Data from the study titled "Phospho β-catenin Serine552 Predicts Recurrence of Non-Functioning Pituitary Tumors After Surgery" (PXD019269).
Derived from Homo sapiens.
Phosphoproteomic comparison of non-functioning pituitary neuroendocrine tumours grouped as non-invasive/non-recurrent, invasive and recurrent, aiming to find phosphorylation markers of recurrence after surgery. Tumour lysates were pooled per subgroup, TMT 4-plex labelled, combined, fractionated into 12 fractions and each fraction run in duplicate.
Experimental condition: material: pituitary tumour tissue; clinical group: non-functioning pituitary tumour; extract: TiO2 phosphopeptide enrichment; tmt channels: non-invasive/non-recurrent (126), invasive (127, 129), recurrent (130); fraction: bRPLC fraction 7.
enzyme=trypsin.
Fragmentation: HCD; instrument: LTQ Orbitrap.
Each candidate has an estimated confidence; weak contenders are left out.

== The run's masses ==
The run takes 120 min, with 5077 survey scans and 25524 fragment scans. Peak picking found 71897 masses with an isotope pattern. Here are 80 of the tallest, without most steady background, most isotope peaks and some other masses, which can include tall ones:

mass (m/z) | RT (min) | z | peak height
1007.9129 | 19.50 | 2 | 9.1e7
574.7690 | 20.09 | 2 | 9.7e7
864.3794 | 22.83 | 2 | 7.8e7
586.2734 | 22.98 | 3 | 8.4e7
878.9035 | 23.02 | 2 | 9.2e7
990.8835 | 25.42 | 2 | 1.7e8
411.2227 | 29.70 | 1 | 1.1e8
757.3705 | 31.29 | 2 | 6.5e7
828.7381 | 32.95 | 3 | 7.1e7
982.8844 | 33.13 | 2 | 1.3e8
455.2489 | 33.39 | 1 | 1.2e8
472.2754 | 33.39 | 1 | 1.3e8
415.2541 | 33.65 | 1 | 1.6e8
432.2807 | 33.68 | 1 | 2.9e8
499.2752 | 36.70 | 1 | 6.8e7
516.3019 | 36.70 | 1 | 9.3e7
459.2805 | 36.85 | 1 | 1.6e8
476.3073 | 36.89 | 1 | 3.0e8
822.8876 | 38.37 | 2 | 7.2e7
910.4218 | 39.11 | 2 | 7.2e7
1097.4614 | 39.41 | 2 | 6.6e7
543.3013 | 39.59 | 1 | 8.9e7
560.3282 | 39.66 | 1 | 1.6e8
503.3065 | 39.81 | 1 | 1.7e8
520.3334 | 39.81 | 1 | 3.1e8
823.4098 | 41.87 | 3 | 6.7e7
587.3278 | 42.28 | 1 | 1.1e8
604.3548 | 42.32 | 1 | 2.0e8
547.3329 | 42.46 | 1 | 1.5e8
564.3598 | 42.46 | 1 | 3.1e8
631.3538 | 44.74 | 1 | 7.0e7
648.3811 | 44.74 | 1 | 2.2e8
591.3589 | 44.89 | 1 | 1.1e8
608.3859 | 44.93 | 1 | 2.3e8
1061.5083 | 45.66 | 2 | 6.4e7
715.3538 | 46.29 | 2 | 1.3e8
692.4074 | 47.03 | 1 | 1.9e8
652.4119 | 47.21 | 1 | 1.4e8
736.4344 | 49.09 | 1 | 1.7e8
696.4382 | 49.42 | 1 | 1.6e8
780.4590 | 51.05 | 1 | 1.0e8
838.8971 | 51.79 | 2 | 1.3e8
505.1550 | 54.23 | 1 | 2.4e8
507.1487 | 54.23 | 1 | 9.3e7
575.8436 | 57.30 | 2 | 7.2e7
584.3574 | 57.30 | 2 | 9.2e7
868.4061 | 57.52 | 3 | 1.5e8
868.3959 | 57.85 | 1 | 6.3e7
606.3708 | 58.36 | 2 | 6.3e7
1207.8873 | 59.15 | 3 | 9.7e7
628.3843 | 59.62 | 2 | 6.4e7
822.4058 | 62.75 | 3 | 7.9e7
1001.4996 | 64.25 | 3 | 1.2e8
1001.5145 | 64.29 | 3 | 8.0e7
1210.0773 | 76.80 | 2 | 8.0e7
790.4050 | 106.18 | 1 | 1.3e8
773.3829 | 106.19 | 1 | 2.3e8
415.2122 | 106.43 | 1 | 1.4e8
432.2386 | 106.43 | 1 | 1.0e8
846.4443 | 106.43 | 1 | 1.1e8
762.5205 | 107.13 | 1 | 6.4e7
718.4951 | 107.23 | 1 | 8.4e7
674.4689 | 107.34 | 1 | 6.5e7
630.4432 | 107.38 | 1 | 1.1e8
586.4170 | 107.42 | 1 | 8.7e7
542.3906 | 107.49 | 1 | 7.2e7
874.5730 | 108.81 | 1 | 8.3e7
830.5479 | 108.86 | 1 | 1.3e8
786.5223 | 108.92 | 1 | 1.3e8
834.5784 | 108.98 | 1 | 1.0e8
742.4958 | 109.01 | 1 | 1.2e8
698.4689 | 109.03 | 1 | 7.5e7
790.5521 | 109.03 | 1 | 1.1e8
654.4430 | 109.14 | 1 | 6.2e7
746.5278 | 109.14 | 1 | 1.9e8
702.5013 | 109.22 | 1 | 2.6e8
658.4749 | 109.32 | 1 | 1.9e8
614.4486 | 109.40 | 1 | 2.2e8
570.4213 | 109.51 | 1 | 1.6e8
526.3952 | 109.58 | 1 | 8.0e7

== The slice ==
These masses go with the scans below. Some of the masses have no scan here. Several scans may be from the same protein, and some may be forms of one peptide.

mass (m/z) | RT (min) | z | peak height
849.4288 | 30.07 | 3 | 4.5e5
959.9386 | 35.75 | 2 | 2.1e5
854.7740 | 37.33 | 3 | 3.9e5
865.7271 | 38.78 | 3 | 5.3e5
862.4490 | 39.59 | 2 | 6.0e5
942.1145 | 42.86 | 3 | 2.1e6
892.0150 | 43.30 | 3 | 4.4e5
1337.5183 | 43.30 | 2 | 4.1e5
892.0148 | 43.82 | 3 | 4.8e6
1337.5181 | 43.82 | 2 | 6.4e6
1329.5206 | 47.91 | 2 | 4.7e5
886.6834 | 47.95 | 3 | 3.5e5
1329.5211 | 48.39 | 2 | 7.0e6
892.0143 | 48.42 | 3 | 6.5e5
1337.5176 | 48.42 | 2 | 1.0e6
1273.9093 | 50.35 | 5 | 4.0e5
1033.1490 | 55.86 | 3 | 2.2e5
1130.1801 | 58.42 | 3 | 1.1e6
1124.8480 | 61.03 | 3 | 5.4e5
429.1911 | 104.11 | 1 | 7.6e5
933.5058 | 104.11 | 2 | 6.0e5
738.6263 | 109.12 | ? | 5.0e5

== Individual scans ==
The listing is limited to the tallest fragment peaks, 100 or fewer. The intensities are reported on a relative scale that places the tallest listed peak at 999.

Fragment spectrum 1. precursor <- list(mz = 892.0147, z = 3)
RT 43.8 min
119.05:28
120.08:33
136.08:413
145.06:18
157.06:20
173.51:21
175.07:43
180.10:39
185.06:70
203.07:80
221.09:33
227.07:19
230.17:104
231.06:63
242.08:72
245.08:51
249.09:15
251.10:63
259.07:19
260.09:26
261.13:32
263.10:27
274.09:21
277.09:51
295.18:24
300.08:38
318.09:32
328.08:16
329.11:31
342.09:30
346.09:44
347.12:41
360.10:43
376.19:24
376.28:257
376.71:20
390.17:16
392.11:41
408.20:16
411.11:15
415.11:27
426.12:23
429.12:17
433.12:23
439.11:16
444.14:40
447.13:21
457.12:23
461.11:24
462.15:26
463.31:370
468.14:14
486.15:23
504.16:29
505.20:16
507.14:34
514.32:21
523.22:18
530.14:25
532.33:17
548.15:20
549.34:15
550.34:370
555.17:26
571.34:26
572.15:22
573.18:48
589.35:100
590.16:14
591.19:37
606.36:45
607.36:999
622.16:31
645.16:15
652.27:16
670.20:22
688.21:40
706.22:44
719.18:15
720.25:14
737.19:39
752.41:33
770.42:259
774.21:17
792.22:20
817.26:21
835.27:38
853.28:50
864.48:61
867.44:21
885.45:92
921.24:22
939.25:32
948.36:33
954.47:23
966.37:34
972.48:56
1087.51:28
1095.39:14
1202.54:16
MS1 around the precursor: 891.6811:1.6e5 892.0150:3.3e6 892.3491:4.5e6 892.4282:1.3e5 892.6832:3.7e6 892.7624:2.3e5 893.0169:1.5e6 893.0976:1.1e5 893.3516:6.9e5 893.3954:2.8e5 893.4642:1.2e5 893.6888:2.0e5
Fragment annotation: 376.28 is y(1) +K(tmt), 463.31 is y(2) +S, 550.34 is y(3) +S, 607.36 is y(4) +G, 770.42 is y(5) +Y, 885.45 is y(6) +D, 972.48 is y(7) +S, 1087.51 is y(8) +D, 1202.54 is y(9) +D, 203.07 is b(2) +DS, 260.09 is b(3) +G, 347.12 is b(4) +S, 462.15 is b(5) +D, 591.19 is b(6) +E, 706.22 is b(7) +D, 853.28 is b(8) +F, 966.37 is b(9) +L, 532.33 is y(3)-H2O, 589.35 is y(4)-H2O, 295.18 is y(4)-H2O++, 752.41 is y(5)-H2O, 376.71 is y(5)-H2O++, 867.44 is y(6)-H2O, 954.47 is y(7)-H2O, 185.06 is b(2)-H2O, 242.08 is b(3)-H2O, 329.11 is b(4)-H2O, 444.14 is b(5)-H2O, 573.18 is b(6)-H2O, 688.21 is b(7)-H2O, 835.27 is b(8)-H2O, 948.36 is b(9)-H2O, 1095.39 is b(10)-H2O, 175.07 is a(2), 145.06 is SG internal, 221.09 is YG internal, 227.07 is DE-H2O internal, 231.06 is DD internal, 245.08 is DE internal, 249.09 is M(ox)E-CO internal, 259.07 is M(ox)E-H2O internal, 261.13 is LM(ox) internal, 263.10 is DF internal, 277.09 is M(ox)E internal, 300.08 is DDS-H2O internal, 318.09 is DDS internal, 342.09 is DED-H2O internal, 346.09 is DDD internal, 360.10 is DED internal, 376.19 is DFL internal, 390.17 is LM(ox)E internal, 392.11 is M(ox)ED internal, 408.20 is FLM(ox) internal, 433.12 is DDDS internal, 447.13 is SDED internal, 461.11 is DDDD internal, 505.20 is LM(ox)ED internal, 507.14 is M(ox)EDD internal, 523.22 is DFLM(ox) internal, 120.08 is immonium F, 136.08 is immonium Y, 230.17 is tag ion
Best candidate: DSGSDEDFLM(ox)EDDDDSDYGSSK(tmt) (99%)
Source protein: Nuclear ubiquitous casein and cyclin-dependent kinase substrate 1 (NUCKS1, Q9H1E3)

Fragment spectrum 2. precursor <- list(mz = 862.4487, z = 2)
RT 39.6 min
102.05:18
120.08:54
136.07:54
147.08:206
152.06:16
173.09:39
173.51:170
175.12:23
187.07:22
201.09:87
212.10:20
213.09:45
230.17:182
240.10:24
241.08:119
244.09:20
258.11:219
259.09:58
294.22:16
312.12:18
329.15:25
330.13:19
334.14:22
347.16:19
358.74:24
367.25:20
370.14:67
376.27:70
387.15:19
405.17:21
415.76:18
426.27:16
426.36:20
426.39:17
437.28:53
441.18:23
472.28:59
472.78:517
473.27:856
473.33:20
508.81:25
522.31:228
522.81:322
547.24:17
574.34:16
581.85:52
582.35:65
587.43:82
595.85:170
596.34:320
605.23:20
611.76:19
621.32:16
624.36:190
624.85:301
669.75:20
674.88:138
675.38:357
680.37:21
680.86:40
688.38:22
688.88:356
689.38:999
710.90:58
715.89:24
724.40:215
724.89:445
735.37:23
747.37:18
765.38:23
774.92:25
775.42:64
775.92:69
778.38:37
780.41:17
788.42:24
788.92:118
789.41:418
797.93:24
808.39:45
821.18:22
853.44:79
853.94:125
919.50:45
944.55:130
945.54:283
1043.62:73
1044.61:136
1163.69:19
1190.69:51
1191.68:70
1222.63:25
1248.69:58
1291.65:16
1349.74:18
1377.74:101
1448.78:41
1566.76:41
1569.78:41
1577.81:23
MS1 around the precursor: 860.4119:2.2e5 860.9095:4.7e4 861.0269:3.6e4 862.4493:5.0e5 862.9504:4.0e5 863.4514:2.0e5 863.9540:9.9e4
Fragment annotation: 147.08 is y(1) +Q, 347.16 is y(3) +AE, 587.43 is b(1) +(tmt)-K(tmt), 945.54 is b(4) +Q(deam)ND, 1044.61 is b(5) +V, 522.81 is b(5)++, 1191.68 is b(6) +F, 596.34 is b(6)++, 1248.69 is b(7) +G, 624.85 is b(7)++, 1377.74 is b(8) +E, 689.38 is b(8)++, 1448.78 is b(9) +A, 724.89 is b(9)++, 789.41 is b(10)++ +E, 258.11 is y(2)-H2O, 259.09 is y(2)-NH3, 329.15 is y(3)-H2O, 330.13 is y(3)-NH3, 680.37 is b(8)-H2O++, 680.86 is b(8)-NH3++, 715.89 is b(9)-H2O++, 780.41 is b(10)-H2O++, 1163.69 is a(6), 1349.74 is a(8), 853.44 is parent-H2O++, 853.94 is parent-NH3++, 173.09 is EA-CO internal, 187.07 is GE internal, 201.09 is EA internal, 244.09 is Q(deam)N internal, 334.14 is FGE internal, 387.15 is GEAE internal, 405.17 is FGEA internal, 102.05 is immonium E, 120.08 is immonium F, 230.17 is tag ion
Best candidate: (tmt)-K(tmt)Q(deam)NDVFGEAEQ (75%); alternatively (tmt)-K(tmt)QN(deam)DVFGEAEQ (20%)
Source protein: Rab GDP dissociation inhibitor alpha (GDI1, P31150)

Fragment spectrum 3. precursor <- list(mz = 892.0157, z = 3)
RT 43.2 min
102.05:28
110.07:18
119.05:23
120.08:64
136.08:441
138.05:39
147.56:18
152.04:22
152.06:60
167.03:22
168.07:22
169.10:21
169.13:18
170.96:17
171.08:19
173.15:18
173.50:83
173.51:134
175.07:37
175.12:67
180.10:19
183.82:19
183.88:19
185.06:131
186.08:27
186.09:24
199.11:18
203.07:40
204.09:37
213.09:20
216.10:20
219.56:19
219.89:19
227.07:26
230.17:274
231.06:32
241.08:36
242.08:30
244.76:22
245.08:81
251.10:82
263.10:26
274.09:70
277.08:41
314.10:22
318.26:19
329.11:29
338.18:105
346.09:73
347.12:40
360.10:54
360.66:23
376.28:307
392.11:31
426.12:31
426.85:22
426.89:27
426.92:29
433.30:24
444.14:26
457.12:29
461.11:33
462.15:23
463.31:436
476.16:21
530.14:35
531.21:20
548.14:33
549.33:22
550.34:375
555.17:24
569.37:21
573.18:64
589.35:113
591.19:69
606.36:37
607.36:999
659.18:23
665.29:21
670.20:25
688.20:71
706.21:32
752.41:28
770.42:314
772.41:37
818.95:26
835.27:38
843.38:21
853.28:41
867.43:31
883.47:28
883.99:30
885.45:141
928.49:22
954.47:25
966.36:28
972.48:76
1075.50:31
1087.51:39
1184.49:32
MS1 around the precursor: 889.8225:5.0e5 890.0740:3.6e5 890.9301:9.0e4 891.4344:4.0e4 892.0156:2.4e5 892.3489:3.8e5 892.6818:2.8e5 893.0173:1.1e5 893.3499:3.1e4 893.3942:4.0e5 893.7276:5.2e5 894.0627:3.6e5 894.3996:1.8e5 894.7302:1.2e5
Same precursor as scan 1. Recurring here: that scan's y(1), y(2), y(3), y(4), y(5), y(6), y(7) and y(8).
Fragment annotation: 376.28 is y(1) +K(tmt), 463.31 is y(2) +S, 550.34 is y(3) +S, 607.36 is y(4) +G, 770.42 is y(5) +Y, 885.45 is y(6) +D, 972.48 is y(7) +S, 1087.51 is y(8) +D, 203.07 is b(2) +DS, 347.12 is b(4) +GS, 462.15 is b(5) +D, 591.19 is b(6) +E, 706.21 is b(7) +D, 853.28 is b(8) +F, 966.36 is b(9) +L, 589.35 is y(4)-H2O, 752.41 is y(5)-H2O, 867.43 is y(6)-H2O, 954.47 is y(7)-H2O, 185.06 is b(2)-H2O, 242.08 is b(3)-H2O, 329.11 is b(4)-H2O, 444.14 is b(5)-H2O, 573.18 is b(6)-H2O, 688.20 is b(7)-H2O, 835.27 is b(8)-H2O, 175.07 is a(2), 227.07 is DE-H2O internal, 231.06 is DD internal, 245.08 is DE internal, 263.10 is DF internal, 277.08 is M(ox)E internal, 346.09 is DDD internal, 360.10 is DED internal, 392.11 is M(ox)ED internal, 461.11 is DDDD internal, 102.05 is immonium E, 120.08 is immonium F, 136.08 is immonium Y, 230.17 is tag ion
Best candidate: DSGSDEDFLM(ox)EDDDDSDYGSSK(tmt) (99%)
Source protein: Nuclear ubiquitous casein and cyclin-dependent kinase substrate 1 (NUCKS1, Q9H1E3)

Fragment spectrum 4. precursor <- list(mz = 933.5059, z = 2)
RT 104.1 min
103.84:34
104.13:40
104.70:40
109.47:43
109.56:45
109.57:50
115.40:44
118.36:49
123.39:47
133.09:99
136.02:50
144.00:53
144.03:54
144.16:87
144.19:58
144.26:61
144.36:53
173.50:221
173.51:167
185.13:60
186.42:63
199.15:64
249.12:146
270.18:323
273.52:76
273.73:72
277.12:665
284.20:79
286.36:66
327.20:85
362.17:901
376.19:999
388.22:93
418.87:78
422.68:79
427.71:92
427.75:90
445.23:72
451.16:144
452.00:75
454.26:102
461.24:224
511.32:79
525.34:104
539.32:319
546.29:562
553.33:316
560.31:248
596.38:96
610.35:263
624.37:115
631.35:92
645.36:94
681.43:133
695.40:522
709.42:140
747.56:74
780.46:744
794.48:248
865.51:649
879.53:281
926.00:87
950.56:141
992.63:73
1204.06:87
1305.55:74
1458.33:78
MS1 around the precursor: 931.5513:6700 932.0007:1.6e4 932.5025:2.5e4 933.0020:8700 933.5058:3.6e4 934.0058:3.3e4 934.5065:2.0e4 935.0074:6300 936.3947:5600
Fragment annotation: 546.29 is y(4), 454.26 is b(2) +(tmt)-HS, 695.40 is b(4) +LQ, 794.48 is b(5) +V, 865.51 is b(6) +A
Best candidate: (tmt)-HSLQVAQQQAEELR (30%)
Source protein: Rootletin (CROCC, Q5TZA2), if the peptide is right

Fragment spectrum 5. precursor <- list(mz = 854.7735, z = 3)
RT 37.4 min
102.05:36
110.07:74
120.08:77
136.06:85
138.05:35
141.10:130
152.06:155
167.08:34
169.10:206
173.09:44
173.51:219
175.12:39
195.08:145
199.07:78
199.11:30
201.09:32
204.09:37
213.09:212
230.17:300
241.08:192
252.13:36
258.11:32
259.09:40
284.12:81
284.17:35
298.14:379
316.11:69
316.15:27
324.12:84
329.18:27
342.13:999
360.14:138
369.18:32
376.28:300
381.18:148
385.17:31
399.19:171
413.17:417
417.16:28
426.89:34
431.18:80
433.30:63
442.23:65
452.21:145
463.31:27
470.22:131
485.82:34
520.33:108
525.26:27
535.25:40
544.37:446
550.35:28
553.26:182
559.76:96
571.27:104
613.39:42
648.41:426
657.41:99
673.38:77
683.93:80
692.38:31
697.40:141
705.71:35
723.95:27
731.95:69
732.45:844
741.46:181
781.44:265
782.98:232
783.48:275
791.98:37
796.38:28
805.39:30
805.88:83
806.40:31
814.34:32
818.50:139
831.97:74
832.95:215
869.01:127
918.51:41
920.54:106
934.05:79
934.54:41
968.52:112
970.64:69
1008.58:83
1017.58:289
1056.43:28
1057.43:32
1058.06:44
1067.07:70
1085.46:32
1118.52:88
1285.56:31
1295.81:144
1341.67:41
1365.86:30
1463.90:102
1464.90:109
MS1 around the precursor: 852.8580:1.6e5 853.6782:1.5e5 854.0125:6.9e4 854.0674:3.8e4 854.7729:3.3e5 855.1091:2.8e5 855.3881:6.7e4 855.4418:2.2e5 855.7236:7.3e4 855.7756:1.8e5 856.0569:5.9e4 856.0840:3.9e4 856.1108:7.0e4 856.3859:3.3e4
Fragment annotation: 376.28 is y(1) +K(tmt), 544.37 is y(3) +PA, 697.40 is y(8)++, 781.44 is y(10)++ +PA, 831.97 is y(11)++ +T, 259.09 is b(2) +(ac)-SE, 360.14 is b(3) +T, 431.18 is b(4) +A, 613.39 is y(4)-H3PO4, 970.64 is y(5)-H3PO4, 485.82 is y(5)-H3PO4++, 550.35 is y(6)-H3PO4++, 1295.81 is y(8)-H3PO4, 648.41 is y(8)-H3PO4++, 683.93 is y(9)-H3PO4++, 1463.90 is y(10)-H3PO4, 732.45 is y(10)-H3PO4++, 782.98 is y(11)-H3PO4++, 818.50 is y(12)-H3PO4++, 869.01 is y(13)-H3PO4++, 1017.58 is y(16)-H3PO4++, 1058.06 is y(16)-NH3++, 241.08 is b(2)-H2O, 342.13 is b(3)-H2O, 413.17 is b(4)-H2O, 102.05 is a(1), 141.10 is AP-CO internal, 169.10 is AP internal, 173.09 is TA internal, 199.11 is TP internal, 201.09 is AE internal, 298.14 is PAE internal, 369.18 is APAE internal, 399.19 is ETAP internal, 470.22 is PAETA internal, 525.26 is K(tmt)S(ph) internal, 571.27 is PAETAT internal, 230.17 is tag ion, 783.48 is y(11)-H3PO4++ iso1, 1464.90 is y(10)-H3PO4 iso1
Best candidate: (ac)-SETAPAETATPAPVEK(tmt)S(ph)PAK(tmt) (99%)
Source protein: Histone H1.5 (H1-5, P16401)

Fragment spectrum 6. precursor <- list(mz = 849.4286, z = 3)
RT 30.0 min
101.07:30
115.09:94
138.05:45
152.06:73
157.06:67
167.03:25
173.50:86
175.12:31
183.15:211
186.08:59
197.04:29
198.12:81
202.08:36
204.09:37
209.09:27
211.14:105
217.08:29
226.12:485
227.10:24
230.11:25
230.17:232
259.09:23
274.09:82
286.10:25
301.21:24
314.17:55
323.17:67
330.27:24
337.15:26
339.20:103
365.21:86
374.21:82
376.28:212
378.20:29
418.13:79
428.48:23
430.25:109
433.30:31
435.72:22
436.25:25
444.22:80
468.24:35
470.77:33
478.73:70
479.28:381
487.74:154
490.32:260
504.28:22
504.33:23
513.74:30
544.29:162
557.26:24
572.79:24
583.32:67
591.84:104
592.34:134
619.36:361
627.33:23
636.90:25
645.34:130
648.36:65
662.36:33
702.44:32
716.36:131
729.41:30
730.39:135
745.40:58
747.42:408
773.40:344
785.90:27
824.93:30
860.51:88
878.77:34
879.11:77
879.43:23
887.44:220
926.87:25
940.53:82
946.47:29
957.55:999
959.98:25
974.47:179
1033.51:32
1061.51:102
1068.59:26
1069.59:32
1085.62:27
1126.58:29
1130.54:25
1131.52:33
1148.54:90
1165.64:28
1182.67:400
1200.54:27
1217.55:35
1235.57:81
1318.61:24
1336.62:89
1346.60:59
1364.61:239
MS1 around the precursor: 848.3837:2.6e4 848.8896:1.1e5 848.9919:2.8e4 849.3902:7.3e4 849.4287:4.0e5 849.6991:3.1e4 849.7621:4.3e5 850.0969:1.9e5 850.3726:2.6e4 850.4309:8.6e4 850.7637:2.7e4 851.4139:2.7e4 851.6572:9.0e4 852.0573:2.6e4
Fragment annotation: 376.28 is y(1) +K(tmt), 490.32 is y(2) +N, 619.36 is y(3) +E, 747.42 is y(4) +Q, 374.21 is y(4)++, 860.51 is y(5) +I, 957.55 is y(6) +P, 479.28 is y(6)++, 1085.62 is y(7) +Q, 1182.67 is y(8) +P, 591.84 is y(8)++, 301.21 is b(1) +(tmt)-A, 430.25 is b(2) +E, 544.29 is b(3) +N, 645.34 is b(4) +T, 773.40 is b(5) +Q, 887.44 is b(6) +N, 974.47 is b(7) +S, 1061.51 is b(8) +S, 1148.54 is b(9) +S, 1235.57 is b(10) +S, 1364.61 is b(11) +E, 729.41 is y(4)-H2O, 730.39 is y(4)-NH3, 365.21 is y(4)-H2O++, 940.53 is y(6)-NH3, 470.77 is y(6)-NH3++, 1068.59 is y(7)-NH3, 1165.64 is y(8)-NH3, 583.32 is y(8)-NH3++, 627.33 is b(4)-H2O, 1217.55 is b(10)-H2O, 1346.60 is b(11)-H2O, 745.40 is a(5), 1033.51 is a(8), 1336.62 is a(11), 183.15 is PI-CO internal, 198.12 is PQ-CO internal, 202.08 is NS internal, 209.09 is EP-H2O internal, 211.14 is PI internal, 217.08 is SE internal, 226.12 is PQ internal, 227.10 is EP internal, 230.11 is TQ internal, 323.17 is PQP internal, 339.20 is QPI internal, 436.25 is PQPI internal, 468.24 is PIQE internal, 101.07 is immonium Q, 230.17 is tag ion, 592.34 is y(8)++ iso1, 1069.59 is y(7)-NH3 iso1
Best candidate: (tmt)-AENTQNSSSSEPQPIQENK(tmt) (99%)
Source protein: Ral GTPase-activating protein subunit alpha-2 (RALGAPA2, Q2PPJ7)

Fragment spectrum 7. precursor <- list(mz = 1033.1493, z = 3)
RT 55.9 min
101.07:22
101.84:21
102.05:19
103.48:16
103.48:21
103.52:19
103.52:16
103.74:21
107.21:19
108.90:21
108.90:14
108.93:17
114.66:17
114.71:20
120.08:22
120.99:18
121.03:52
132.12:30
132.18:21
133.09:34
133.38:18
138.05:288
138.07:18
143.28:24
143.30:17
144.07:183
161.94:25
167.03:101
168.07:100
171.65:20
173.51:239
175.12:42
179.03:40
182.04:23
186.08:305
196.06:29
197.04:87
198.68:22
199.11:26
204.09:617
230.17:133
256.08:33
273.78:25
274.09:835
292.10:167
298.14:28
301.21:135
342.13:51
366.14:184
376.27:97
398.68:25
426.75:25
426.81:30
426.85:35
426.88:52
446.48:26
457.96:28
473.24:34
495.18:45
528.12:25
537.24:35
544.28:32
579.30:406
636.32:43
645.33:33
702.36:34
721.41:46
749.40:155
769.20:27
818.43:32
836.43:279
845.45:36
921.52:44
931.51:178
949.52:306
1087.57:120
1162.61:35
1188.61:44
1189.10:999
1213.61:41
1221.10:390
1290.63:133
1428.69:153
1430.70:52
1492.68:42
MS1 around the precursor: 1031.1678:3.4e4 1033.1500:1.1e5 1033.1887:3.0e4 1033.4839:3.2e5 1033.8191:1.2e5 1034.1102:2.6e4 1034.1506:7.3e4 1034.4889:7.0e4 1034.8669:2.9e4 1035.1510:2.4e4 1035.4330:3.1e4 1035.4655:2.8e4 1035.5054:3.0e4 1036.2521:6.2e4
Fragment annotation: 175.12 is y(1) +R, 537.24 is y(4) +SQM(ox), 1492.68 is y(13), 301.21 is b(1) +(tmt)-A, 579.30 is b(3) +YD, 636.32 is b(4) +G, 749.40 is b(5) +L, 836.43 is b(6) +S, 949.52 is b(7) +L, 1290.63 is b(10) +PED, 473.24 is y(4)-CH4SO, 544.28 is y(5)-CH4SO, 645.33 is y(6)-CH4SO, 845.45 is y(8)-CH4SO, 1087.57 is y(10)-CH4SO, 1428.69 is y(13)-CH4SO, 818.43 is b(6)-H2O, 931.51 is b(7)-H2O, 721.41 is a(5), 921.52 is a(7), 138.05 is oxonium HexNAc fragment, 144.07 is oxonium HexNAc fragment, 168.07 is oxonium HexNAc-2H2O, 186.08 is oxonium HexNAc-H2O, 204.09 is oxonium HexNAc, 274.09 is oxonium NeuAc-H2O, 292.10 is oxonium NeuAc, 366.14 is oxonium HexHexNAc, 1221.10 is Y0++, 342.13 is PED internal, 101.07 is immonium Q, 102.05 is immonium E, 230.17 is tag ion
Best candidate: (tmt)-AYDGLSLPEDIETVTASQM(ox)R with O-linked sugar of composition HexNAc1Hex1NeuAc1 (+656.228 Da) (unlocalised) (90%)
Source protein: Basement membrane-specific heparan sulfate proteoglycan core protein (HSPG2, P98160)

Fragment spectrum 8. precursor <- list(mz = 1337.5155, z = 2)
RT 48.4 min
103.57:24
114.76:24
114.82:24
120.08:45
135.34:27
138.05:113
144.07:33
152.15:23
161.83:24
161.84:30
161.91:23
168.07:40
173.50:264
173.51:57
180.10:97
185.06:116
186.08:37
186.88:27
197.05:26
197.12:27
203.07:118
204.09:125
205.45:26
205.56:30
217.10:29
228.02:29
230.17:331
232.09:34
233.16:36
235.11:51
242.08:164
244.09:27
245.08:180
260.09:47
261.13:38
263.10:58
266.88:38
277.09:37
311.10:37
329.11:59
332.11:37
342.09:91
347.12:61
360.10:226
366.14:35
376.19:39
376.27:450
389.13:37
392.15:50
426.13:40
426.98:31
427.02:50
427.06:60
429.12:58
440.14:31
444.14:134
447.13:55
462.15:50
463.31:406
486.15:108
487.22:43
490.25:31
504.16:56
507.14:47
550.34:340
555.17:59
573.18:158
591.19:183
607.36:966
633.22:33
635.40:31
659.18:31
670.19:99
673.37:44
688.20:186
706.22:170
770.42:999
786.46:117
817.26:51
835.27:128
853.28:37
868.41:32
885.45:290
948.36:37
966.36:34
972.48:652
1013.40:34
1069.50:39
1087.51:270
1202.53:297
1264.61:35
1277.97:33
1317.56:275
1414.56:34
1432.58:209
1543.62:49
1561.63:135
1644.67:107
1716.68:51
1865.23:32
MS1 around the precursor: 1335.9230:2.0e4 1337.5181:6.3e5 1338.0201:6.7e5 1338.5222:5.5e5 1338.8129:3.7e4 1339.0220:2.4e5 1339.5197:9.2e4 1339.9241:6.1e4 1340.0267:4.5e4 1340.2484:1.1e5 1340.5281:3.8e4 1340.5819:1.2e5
Same neutral mass as scan 1, at another charge, but 5 min later. Recurring here: scan 1's y(2), y(3), y(4), y(5), y(6), y(7), y(8) and y(9).
Fragment annotation: 376.27 is y(1) +K(tmt), 463.31 is y(2) +S, 550.34 is y(3) +S, 607.36 is y(4) +G, 770.42 is y(5) +Y, 885.45 is y(6) +D, 972.48 is y(7) +S, 1087.51 is y(8) +D, 1202.53 is y(9) +D, 1317.56 is y(10) +D, 1432.58 is y(11) +D, 1561.63 is y(12) +E, 203.07 is b(2) +DS, 260.09 is b(3) +G, 347.12 is b(4) +S, 462.15 is b(5) +D, 591.19 is b(6) +E, 706.22 is b(7) +D, 853.28 is b(8) +F, 966.36 is b(9) +L, 1069.50 is y(8)-H2O, 1543.62 is y(12)-H2O, 1644.67 is y(13)-CH4SO, 185.06 is b(2)-H2O, 242.08 is b(3)-H2O, 329.11 is b(4)-H2O, 444.14 is b(5)-H2O, 573.18 is b(6)-H2O, 688.20 is b(7)-H2O, 835.27 is b(8)-H2O, 948.36 is b(9)-H2O, 232.09 is a(3), 235.11 is DF-CO internal, 245.08 is DE internal, 261.13 is LM(ox) internal, 263.10 is DF internal, 277.09 is M(ox)E internal, 332.11 is SDE internal, 342.09 is DED-H2O internal, 360.10 is DED internal, 376.19 is DFL internal, 389.13 is GSDE internal, 392.15 is EDF internal, 447.13 is SDED internal, 507.14 is M(ox)EDD internal, 120.08 is immonium F, 230.17 is tag ion
Best candidate: DSGSDEDFLM(ox)EDDDDSDYGSSK(tmt) (99%)
Source protein: Nuclear ubiquitous casein and cyclin-dependent kinase substrate 1 (NUCKS1, Q9H1E3)

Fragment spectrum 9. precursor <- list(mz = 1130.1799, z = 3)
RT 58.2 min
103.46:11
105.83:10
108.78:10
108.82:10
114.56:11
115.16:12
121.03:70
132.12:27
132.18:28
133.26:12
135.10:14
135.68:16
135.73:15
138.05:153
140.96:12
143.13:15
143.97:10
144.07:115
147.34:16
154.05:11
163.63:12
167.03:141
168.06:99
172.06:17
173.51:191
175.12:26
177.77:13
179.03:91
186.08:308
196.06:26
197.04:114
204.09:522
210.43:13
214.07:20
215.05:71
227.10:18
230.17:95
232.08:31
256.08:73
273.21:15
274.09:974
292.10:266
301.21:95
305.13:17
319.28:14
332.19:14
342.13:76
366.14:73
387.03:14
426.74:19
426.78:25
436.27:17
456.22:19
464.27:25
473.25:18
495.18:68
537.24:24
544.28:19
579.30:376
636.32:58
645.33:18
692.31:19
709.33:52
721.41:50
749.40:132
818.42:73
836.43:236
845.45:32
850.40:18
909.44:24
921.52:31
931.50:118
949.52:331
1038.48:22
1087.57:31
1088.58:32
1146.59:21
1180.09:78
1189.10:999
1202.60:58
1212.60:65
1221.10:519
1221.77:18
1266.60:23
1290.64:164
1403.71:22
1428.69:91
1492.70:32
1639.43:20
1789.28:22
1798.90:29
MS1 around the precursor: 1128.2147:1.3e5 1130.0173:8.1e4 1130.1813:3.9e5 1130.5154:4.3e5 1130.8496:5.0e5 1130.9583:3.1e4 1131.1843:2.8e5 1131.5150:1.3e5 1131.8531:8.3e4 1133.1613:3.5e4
Fragment annotation: 175.12 is y(1) +R, 537.24 is y(4) +SQM(ox), 709.33 is y(6) +TA, 909.44 is y(8) +TV, 1038.48 is y(9) +E, 1266.60 is y(11) +DI, 1492.70 is y(13) +PE, 301.21 is b(1) +(tmt)-A, 464.27 is b(2) +Y, 579.30 is b(3) +D, 636.32 is b(4) +G, 749.40 is b(5) +L, 836.43 is b(6) +S, 949.52 is b(7) +L, 1290.64 is b(10) +PED, 305.13 is y(2)-NH3, 473.25 is y(4)-CH4SO, 544.28 is y(5)-CH4SO, 645.33 is y(6)-CH4SO, 845.45 is y(8)-CH4SO, 1087.57 is y(10)-CH4SO, 1202.60 is y(11)-CH4SO, 1428.69 is y(13)-CH4SO, 818.42 is b(6)-H2O, 931.50 is b(7)-H2O, 273.21 is a(1), 436.27 is a(2), 721.41 is a(5), 921.52 is a(7), 138.05 is oxonium HexNAc fragment, 144.07 is oxonium HexNAc fragment, 168.06 is oxonium HexNAc-2H2O, 186.08 is oxonium HexNAc-H2O, 204.09 is oxonium HexNAc, 274.09 is oxonium NeuAc-H2O, 292.10 is oxonium NeuAc, 366.14 is oxonium HexHexNAc, 1221.10 is Y0++, 227.10 is PE internal, 342.13 is PED internal, 230.17 is tag ion, 1088.58 is y(10)-CH4SO iso1
Best candidate: (tmt)-AYDGLSLPEDIETVTASQM(ox)R with O-linked sugar of composition HexNAc1Hex1NeuAc2 (+947.323 Da); the site is not settled (90%)
Source protein: Basement membrane-specific heparan sulfate proteoglycan core protein (HSPG2, P98160)

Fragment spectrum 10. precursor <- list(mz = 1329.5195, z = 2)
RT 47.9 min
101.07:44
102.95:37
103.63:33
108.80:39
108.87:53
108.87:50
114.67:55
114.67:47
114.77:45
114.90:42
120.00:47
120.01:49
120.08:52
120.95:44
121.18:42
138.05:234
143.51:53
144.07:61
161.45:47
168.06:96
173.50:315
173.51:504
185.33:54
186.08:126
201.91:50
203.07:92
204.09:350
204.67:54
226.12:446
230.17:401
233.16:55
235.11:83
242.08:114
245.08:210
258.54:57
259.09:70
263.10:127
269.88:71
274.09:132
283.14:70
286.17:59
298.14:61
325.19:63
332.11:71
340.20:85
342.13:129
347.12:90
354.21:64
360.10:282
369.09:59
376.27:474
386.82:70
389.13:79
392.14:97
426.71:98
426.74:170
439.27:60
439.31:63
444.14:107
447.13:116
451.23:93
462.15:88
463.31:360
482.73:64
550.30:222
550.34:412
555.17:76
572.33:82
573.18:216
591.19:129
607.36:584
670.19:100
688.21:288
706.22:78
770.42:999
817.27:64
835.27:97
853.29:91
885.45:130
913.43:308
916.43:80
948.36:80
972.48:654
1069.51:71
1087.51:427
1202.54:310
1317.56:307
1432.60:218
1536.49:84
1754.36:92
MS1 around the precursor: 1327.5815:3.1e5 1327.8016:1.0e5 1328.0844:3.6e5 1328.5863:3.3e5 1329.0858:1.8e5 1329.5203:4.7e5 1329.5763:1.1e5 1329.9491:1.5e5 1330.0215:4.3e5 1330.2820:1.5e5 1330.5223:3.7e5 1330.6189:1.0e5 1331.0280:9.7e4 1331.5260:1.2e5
Relative to scan 8, this peptide measures about 15.99 Da lighter. Shared peaks include that scan's y(4), y(5), y(6), y(7), y(8), y(9), y(10) and y(11).
Fragment annotation: 376.27 is y(1) +K(tmt), 463.31 is y(2) +S, 550.34 is y(3) +S, 607.36 is y(4) +G, 770.42 is y(5) +Y, 885.45 is y(6) +D, 972.48 is y(7) +S, 1087.51 is y(8) +D, 1202.54 is y(9) +D, 1317.56 is y(10) +D, 1432.60 is y(11) +D, 203.07 is b(2) +DS, 347.12 is b(4) +GS, 462.15 is b(5) +D, 591.19 is b(6) +E, 706.22 is b(7) +D, 853.29 is b(8) +F, 1069.51 is y(8)-H2O, 242.08 is b(3)-H2O, 444.14 is b(5)-H2O, 573.18 is b(6)-H2O, 688.21 is b(7)-H2O, 835.27 is b(8)-H2O, 948.36 is b(9)-H2O, 235.11 is DF-CO internal, 245.08 is DE internal, 263.10 is DF internal, 332.11 is SDE internal, 360.10 is DED internal, 389.13 is GSDE internal, 392.14 is EDF internal, 447.13 is SDED internal, 120.08 is immonium F, 230.17 is tag ion
Best candidate: DSGSDEDFLMEDDDDSDYGSSK(tmt) (99%)
Source protein: Nuclear ubiquitous casein and cyclin-dependent kinase substrate 1 (NUCKS1, Q9H1E3)

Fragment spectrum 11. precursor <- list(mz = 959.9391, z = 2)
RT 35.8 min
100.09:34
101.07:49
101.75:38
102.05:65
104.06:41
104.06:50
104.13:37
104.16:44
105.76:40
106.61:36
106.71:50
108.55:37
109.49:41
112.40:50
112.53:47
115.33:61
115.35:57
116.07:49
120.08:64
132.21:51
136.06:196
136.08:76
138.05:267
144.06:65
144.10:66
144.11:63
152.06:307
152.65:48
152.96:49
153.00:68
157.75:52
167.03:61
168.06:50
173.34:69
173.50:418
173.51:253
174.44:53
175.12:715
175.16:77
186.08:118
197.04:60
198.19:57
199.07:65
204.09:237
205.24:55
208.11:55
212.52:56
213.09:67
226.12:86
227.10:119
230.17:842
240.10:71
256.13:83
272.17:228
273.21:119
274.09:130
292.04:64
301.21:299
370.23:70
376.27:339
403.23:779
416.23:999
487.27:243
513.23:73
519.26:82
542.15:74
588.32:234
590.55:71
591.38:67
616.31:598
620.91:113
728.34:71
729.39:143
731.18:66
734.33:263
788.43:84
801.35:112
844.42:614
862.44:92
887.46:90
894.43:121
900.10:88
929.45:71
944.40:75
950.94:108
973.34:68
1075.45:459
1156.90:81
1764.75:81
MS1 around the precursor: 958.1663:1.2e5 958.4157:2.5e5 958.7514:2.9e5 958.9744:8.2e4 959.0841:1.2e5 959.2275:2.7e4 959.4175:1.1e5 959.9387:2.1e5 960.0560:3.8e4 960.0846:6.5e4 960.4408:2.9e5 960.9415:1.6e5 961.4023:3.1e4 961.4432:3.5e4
Fragment annotation: 175.12 is y(1) +R, 403.23 is y(3) +VE, 734.33 is y(6) +SED, 1075.45 is y(9) +DPE, 301.21 is b(1) +(tmt)-A, 416.23 is b(2) +D, 487.27 is b(3) +A, 616.31 is b(4) +E, 729.39 is b(5) +L, 844.42 is b(6) +D, 273.21 is a(1), 588.32 is a(4), 950.94 is parent-H2O++, 213.09 is DP internal, 227.10 is PE internal, 102.05 is immonium E, 230.17 is tag ion
Best candidate: (tmt)-ADAELDDPESEDVER (99%)
Source protein: Voltage-dependent calcium channel subunit alpha-2/delta-2 (CACNA2D2, Q9NY47)

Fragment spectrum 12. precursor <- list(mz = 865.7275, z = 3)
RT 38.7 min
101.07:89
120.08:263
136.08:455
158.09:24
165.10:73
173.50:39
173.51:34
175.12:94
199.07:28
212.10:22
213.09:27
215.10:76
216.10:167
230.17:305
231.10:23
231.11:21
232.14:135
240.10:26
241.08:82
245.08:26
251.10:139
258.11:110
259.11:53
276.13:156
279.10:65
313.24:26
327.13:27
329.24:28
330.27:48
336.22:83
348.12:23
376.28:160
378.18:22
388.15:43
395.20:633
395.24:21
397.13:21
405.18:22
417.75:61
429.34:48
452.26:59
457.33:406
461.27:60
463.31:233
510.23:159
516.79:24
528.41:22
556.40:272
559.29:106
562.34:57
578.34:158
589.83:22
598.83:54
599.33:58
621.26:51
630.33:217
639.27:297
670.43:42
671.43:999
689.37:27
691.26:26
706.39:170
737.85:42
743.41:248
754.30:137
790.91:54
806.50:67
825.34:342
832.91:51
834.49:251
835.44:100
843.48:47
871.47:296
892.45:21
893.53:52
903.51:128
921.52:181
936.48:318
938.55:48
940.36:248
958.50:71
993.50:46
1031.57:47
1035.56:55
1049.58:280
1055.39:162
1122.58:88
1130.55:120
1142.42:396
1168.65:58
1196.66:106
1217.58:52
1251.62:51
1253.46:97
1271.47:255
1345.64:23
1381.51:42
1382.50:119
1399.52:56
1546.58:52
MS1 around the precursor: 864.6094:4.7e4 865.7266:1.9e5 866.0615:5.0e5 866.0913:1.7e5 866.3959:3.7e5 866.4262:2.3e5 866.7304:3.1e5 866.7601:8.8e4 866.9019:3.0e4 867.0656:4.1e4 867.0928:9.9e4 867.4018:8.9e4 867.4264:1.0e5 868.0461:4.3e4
Fragment annotation: 175.12 is y(1) +R, 232.14 is y(2) +G, 395.20 is y(3) +Y, 510.23 is y(4) +D, 639.27 is y(5) +E, 754.30 is y(6) +D, 825.34 is y(7) +A, 940.36 is y(8) +D, 1055.39 is y(9) +D, 1142.42 is y(10) +S, 1271.47 is y(11) +E, 1399.52 is y(12) +Q, 1546.58 is y(13) +F, 457.33 is b(2) +K(tmt)V, 556.40 is b(3) +V, 671.43 is b(4) +D, 336.22 is b(4)++, 834.49 is b(5) +Y, 417.75 is b(5)++, 921.52 is b(6) +S, 461.27 is b(6)++, 1049.58 is b(7) +Q, 1196.66 is b(8) +F, 598.83 is b(8)++, 158.09 is y(1)-NH3, 378.18 is y(3)-NH3, 621.26 is y(5)-H2O, 1253.46 is y(11)-H2O, 1381.51 is y(12)-H2O, 1382.50 is y(12)-NH3, 691.26 is y(12)-H2O++, 903.51 is b(6)-H2O, 452.26 is b(6)-H2O++, 1031.57 is b(7)-H2O, 589.83 is b(8)-H2O++, 330.27 is a(1), 429.34 is a(2), 528.41 is a(3), 806.50 is a(5), 893.53 is a(6), 1168.65 is a(8), 215.10 is VD internal, 216.10 is SQ internal, 240.10 is QE-H2O internal, 245.08 is DE internal, 251.10 is YS internal, 258.11 is QE internal, 276.13 is QF internal, 279.10 is DY internal, 405.18 is FQE internal, 101.07 is immonium Q, 120.08 is immonium F, 136.08 is immonium Y, 230.17 is tag ion, 599.33 is b(8)++ iso1
Best candidate: K(tmt)VVDYSQFQESDDADEDYGR (99%)
Source protein: Nuclear ubiquitous casein and cyclin-dependent kinase substrate 1 (NUCKS1, Q9H1E3)

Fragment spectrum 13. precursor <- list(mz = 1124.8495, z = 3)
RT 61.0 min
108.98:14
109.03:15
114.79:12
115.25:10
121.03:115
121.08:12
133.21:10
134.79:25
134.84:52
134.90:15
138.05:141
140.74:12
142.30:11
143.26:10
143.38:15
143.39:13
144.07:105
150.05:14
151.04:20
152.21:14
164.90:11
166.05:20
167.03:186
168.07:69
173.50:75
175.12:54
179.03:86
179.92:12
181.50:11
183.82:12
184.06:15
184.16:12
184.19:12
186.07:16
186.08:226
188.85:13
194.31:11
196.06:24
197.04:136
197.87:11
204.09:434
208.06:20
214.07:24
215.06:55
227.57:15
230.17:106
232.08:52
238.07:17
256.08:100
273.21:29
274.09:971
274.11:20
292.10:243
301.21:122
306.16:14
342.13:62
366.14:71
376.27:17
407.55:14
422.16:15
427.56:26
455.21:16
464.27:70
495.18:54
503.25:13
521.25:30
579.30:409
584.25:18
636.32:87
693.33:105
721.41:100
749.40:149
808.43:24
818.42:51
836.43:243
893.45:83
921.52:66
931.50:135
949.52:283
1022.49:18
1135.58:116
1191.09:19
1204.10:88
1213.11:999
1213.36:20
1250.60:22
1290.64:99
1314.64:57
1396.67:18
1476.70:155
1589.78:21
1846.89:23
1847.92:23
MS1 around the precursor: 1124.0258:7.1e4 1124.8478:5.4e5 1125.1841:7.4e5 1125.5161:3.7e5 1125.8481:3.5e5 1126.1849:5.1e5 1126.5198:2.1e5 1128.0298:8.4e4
Fragment annotation: 175.12 is y(1) +R, 306.16 is y(2) +M, 521.25 is y(4) +SQ, 693.33 is y(6) +TA, 893.45 is y(8) +TV, 1022.49 is y(9) +E, 1135.58 is y(10) +I, 1250.60 is y(11) +D, 1476.70 is y(13) +PE, 1589.78 is y(14) +L, 301.21 is b(1) +(tmt)-A, 464.27 is b(2) +Y, 579.30 is b(3) +D, 636.32 is b(4) +G, 749.40 is b(5) +L, 836.43 is b(6) +S, 949.52 is b(7) +L, 1290.64 is b(10) +PED, 818.42 is b(6)-H2O, 931.50 is b(7)-H2O, 273.21 is a(1), 721.41 is a(5), 808.43 is a(6), 921.52 is a(7), 138.05 is oxonium HexNAc fragment, 144.07 is oxonium HexNAc fragment, 168.07 is oxonium HexNAc-2H2O, 186.08 is oxonium HexNAc-H2O, 204.09 is oxonium HexNAc, 274.09 is oxonium NeuAc-H2O, 292.10 is oxonium NeuAc, 366.14 is oxonium HexHexNAc, 1213.11 is Y0++, 1314.64 is Y1++, 342.13 is PED internal, 455.21 is LPED internal, 584.25 is PEDIE internal, 230.17 is tag ion
Best candidate: (tmt)-AYDGLSLPEDIETVTASQMR + O-linked sugar of composition HexNAc1Hex1NeuAc2 (+947.323 Da) (site open) (90%)
Source protein: Basement membrane-specific heparan sulfate proteoglycan core protein (HSPG2, P98160)

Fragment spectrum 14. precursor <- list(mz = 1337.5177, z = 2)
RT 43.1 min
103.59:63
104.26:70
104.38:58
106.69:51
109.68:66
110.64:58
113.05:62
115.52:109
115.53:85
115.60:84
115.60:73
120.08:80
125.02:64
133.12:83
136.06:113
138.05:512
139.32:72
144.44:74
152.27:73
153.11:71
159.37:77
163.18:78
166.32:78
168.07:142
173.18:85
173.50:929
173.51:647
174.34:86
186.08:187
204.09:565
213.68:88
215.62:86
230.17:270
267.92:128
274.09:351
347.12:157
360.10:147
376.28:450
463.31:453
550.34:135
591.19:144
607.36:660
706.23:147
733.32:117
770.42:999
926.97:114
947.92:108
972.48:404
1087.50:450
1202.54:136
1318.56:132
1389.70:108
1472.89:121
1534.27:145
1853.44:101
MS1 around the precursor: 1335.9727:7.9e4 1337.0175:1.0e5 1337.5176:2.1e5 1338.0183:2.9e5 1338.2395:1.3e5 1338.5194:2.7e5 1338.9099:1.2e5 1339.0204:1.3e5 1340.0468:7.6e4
The same neutral mass as scan 1, in a different charge state. The peaks in common include that scan's y(1), y(2), y(3), y(4), y(5), y(7), y(8) and y(9).
Fragment annotation: 376.28 is y(1) +K(tmt), 463.31 is y(2) +S, 550.34 is y(3) +S, 607.36 is y(4) +G, 770.42 is y(5) +Y, 972.48 is y(7) +SD, 1087.50 is y(8) +D, 1202.54 is y(9) +D, 347.12 is b(4), 591.19 is b(6) +DE, 360.10 is DED internal, 120.08 is immonium F, 230.17 is tag ion
Best candidate: DSGSDEDFLM(ox)EDDDDSDYGSSK(tmt) (99%)
Source protein: Nuclear ubiquitous casein and cyclin-dependent kinase substrate 1 (NUCKS1, Q9H1E3)

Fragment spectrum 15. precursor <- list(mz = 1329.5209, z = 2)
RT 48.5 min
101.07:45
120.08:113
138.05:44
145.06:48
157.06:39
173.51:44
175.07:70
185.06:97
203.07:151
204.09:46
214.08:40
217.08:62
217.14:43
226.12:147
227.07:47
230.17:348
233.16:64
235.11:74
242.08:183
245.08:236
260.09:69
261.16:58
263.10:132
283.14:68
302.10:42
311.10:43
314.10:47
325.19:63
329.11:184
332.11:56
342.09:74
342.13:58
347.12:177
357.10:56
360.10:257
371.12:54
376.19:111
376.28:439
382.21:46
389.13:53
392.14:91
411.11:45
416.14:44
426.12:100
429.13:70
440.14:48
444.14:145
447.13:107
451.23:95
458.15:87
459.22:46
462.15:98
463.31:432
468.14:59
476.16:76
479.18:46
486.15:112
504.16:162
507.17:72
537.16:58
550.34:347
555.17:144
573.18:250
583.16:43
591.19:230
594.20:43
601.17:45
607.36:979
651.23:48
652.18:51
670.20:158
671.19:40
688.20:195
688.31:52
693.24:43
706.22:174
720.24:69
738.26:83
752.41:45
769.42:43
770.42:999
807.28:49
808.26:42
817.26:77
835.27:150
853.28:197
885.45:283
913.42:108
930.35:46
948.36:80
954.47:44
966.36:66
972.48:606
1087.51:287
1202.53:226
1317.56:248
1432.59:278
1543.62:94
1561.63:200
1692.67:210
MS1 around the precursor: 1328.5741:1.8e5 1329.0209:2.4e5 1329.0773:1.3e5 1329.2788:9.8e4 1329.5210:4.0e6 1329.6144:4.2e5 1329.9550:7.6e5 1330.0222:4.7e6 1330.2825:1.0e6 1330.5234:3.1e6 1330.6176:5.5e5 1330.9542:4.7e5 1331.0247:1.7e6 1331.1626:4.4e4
Same precursor as scan 10. Shared peaks include that scan's y(4), y(5), y(6), y(7), y(8), y(9), y(10) and y(11).
Fragment annotation: 376.28 is y(1) +K(tmt), 463.31 is y(2) +S, 550.34 is y(3) +S, 607.36 is y(4) +G, 770.42 is y(5) +Y, 885.45 is y(6) +D, 972.48 is y(7) +S, 1087.51 is y(8) +D, 1202.53 is y(9) +D, 1317.56 is y(10) +D, 1432.59 is y(11) +D, 1561.63 is y(12) +E, 1692.67 is y(13) +M, 203.07 is b(2) +DS, 260.09 is b(3) +G, 347.12 is b(4) +S, 462.15 is b(5) +D, 591.19 is b(6) +E, 706.22 is b(7) +D, 853.28 is b(8) +F, 966.36 is b(9) +L, 752.41 is y(5)-H2O, 954.47 is y(7)-H2O, 1543.62 is y(12)-H2O, 185.06 is b(2)-H2O, 242.08 is b(3)-H2O, 329.11 is b(4)-H2O, 444.14 is b(5)-H2O, 573.18 is b(6)-H2O, 688.20 is b(7)-H2O, 835.27 is b(8)-H2O, 948.36 is b(9)-H2O, 175.07 is a(2), 145.06 is SG internal, 217.08 is DE-CO internal, 227.07 is DE-H2O internal, 233.16 is FL-CO internal, 235.11 is DF-CO internal, 245.08 is DE internal, 261.16 is FL internal, 263.10 is DF internal, 314.10 is SDE-H2O internal, 332.11 is SDE internal, 342.09 is DED-H2O internal, 360.10 is DED internal, 376.19 is DFL internal, 389.13 is GSDE internal, 392.14 is EDF internal, 447.13 is SDED internal, 507.17 is DEDF internal, 120.08 is immonium F, 230.17 is tag ion
Best candidate: DSGSDEDFLMEDDDDSDYGSSK(tmt) (99%)
Source protein: Nuclear ubiquitous casein and cyclin-dependent kinase substrate 1 (NUCKS1, Q9H1E3)

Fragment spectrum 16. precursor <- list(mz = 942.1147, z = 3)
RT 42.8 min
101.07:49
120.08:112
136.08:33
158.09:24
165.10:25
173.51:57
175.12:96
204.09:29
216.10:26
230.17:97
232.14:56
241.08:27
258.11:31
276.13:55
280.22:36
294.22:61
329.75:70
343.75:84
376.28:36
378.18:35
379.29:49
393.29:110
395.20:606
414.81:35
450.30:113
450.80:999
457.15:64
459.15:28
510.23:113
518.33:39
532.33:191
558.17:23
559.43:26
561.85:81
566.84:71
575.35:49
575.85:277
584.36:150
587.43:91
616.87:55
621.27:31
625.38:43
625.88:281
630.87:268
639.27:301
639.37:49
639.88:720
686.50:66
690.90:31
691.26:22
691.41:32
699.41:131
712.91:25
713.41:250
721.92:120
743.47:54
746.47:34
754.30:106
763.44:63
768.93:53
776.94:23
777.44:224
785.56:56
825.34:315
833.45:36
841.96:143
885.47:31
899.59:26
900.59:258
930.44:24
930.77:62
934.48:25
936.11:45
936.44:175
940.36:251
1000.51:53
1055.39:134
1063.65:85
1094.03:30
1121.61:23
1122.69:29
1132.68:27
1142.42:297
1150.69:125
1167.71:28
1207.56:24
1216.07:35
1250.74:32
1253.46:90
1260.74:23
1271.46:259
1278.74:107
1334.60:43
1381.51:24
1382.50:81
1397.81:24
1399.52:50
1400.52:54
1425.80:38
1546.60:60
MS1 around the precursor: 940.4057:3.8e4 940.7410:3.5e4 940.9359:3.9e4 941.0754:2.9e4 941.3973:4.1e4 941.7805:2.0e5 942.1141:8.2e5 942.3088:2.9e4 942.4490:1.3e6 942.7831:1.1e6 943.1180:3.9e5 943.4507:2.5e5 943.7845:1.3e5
Relative to scan 12, the neutral mass is about 229.16 Da heavier. Shared peaks include that scan's y(6), y(7), y(8), y(9), y(10), y(11), y(12) and y(13). Moved by the same mass, divided by the ion's charge: scan 12's b(2) to 686.50, b(3) to 785.56, b(4) to 900.59, b(4)++ to 450.80, b(5) to 1063.65.
Fragment annotation: 175.12 is y(1) +R, 232.14 is y(2) +G, 395.20 is y(3) +Y, 510.23 is y(4) +D, 639.27 is y(5) +E, 754.30 is y(6) +D, 825.34 is y(7) +A, 940.36 is y(8) +D, 1055.39 is y(9) +D, 1142.42 is y(10) +S, 1271.46 is y(11) +E, 1399.52 is y(12) +Q, 1546.60 is y(13) +F, 587.43 is b(1) +(tmt)-K(tmt), 294.22 is b(1)++, 686.50 is b(2) +V, 343.75 is b(2)++, 785.56 is b(3) +V, 393.29 is b(3)++, 900.59 is b(4) +D, 450.80 is b(4)++, 1063.65 is b(5) +Y, 532.33 is b(5)++, 1150.69 is b(6) +S, 575.85 is b(6)++, 1278.74 is b(7) +Q, 639.88 is b(7)++, 1425.80 is b(8) +F, 713.41 is b(8)++, 777.44 is b(9)++ +Q, 841.96 is b(10)++ +E, 885.47 is b(11)++ +S, 1000.51 is b(13)++ +DD, 158.09 is y(1)-NH3, 378.18 is y(3)-NH3, 621.27 is y(5)-H2O, 1253.46 is y(11)-H2O, 1381.51 is y(12)-H2O, 1382.50 is y(12)-NH3, 691.26 is y(12)-H2O++, 1132.68 is b(6)-H2O, 566.84 is b(6)-H2O++, 1260.74 is b(7)-H2O, 630.87 is b(7)-H2O++, 768.93 is b(9)-NH3++, 833.45 is b(10)-NH3++, 934.48 is b(12)-NH3++, 559.43 is a(1), 1122.69 is a(6), 1250.74 is a(7), 1397.81 is a(8), 936.11 is parent-H2O+++, 936.44 is parent-NH3+++, 216.10 is SQ internal, 258.11 is QE internal, 276.13 is QF internal, 101.07 is immonium Q, 120.08 is immonium F, 136.08 is immonium Y, 230.17 is tag ion, 1400.52 is y(12) iso1
Best candidate: (tmt)-K(tmt)VVDYSQFQESDDADEDYGR (99%)
Source protein: Nuclear ubiquitous casein and cyclin-dependent kinase substrate 1 (NUCKS1, Q9H1E3)

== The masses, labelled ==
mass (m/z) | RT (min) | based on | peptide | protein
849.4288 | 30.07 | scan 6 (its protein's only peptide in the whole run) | (tmt)-AENTQNSSSSEPQPIQENK(tmt) | RALGAPA2 (rests on one peptide)
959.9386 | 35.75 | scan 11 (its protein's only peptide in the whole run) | (tmt)-ADAELDDPESEDVER | CACNA2D2 (rests on one peptide)
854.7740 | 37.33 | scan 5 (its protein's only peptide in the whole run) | (ac)-SETAPAETATPAPVEK(tmt)S(ph)PAK(tmt) | H1-5 (rests on one peptide)
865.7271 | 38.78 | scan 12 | K(tmt)VVDYSQFQESDDADEDYGR | NUCKS1
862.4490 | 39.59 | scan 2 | (tmt)-K(tmt)Q(deam)NDVFGEAEQ (site uncertain) | GDI1
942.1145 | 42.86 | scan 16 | (tmt)-K(tmt)VVDYSQFQESDDADEDYGR | NUCKS1
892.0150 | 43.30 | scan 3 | DSGSDEDFLM(ox)EDDDDSDYGSSK(tmt) | NUCKS1
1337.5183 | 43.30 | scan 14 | DSGSDEDFLM(ox)EDDDDSDYGSSK(tmt) | NUCKS1
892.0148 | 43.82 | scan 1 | DSGSDEDFLM(ox)EDDDDSDYGSSK(tmt) | NUCKS1
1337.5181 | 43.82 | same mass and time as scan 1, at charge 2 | DSGSDEDFLM(ox)EDDDDSDYGSSK(tmt) | NUCKS1
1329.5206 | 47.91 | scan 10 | DSGSDEDFLMEDDDDSDYGSSK(tmt) | NUCKS1
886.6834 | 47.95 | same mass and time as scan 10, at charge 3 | DSGSDEDFLMEDDDDSDYGSSK(tmt) | NUCKS1
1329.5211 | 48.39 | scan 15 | DSGSDEDFLMEDDDDSDYGSSK(tmt) | NUCKS1
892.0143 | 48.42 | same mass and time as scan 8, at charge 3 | DSGSDEDFLM(ox)EDDDDSDYGSSK(tmt) | NUCKS1
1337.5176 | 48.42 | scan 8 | DSGSDEDFLM(ox)EDDDDSDYGSSK(tmt) | NUCKS1
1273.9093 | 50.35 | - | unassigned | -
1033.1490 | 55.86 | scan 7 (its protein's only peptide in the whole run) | (tmt)-AYDGLSLPEDIETVTASQM(ox)R plus O-linked sugar of composition HexNAc1Hex1NeuAc1 (+656.228 Da), site not determined | HSPG2 (rests on one peptide)
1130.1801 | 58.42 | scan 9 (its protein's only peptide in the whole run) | (tmt)-AYDGLSLPEDIETVTASQM(ox)R plus O-linked sugar of composition HexNAc1Hex1NeuAc2 (+947.323 Da), site not determined | HSPG2 (rests on one peptide)
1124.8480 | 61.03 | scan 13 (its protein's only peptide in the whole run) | (tmt)-AYDGLSLPEDIETVTASQMR plus O-linked sugar of composition HexNAc1Hex1NeuAc2 (+947.323 Da), site not determined | HSPG2 (rests on one peptide)
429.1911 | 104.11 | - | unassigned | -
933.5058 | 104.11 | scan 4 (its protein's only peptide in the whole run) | (tmt)-HSLQVAQQQAEELR (only a guess) | CROCC, if the peptide is right (rests on one peptide)
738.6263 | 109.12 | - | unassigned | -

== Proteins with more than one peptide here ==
- Scans 1, 3, 8, 10, 12, 14, 15 and 16: 2 peptides of Nuclear ubiquitous casein and cyclin-dependent kinase substrate 1 (NUCKS1, Q9H1E3). These scans cover residues 9-28 and 129-150 of its 243 residues.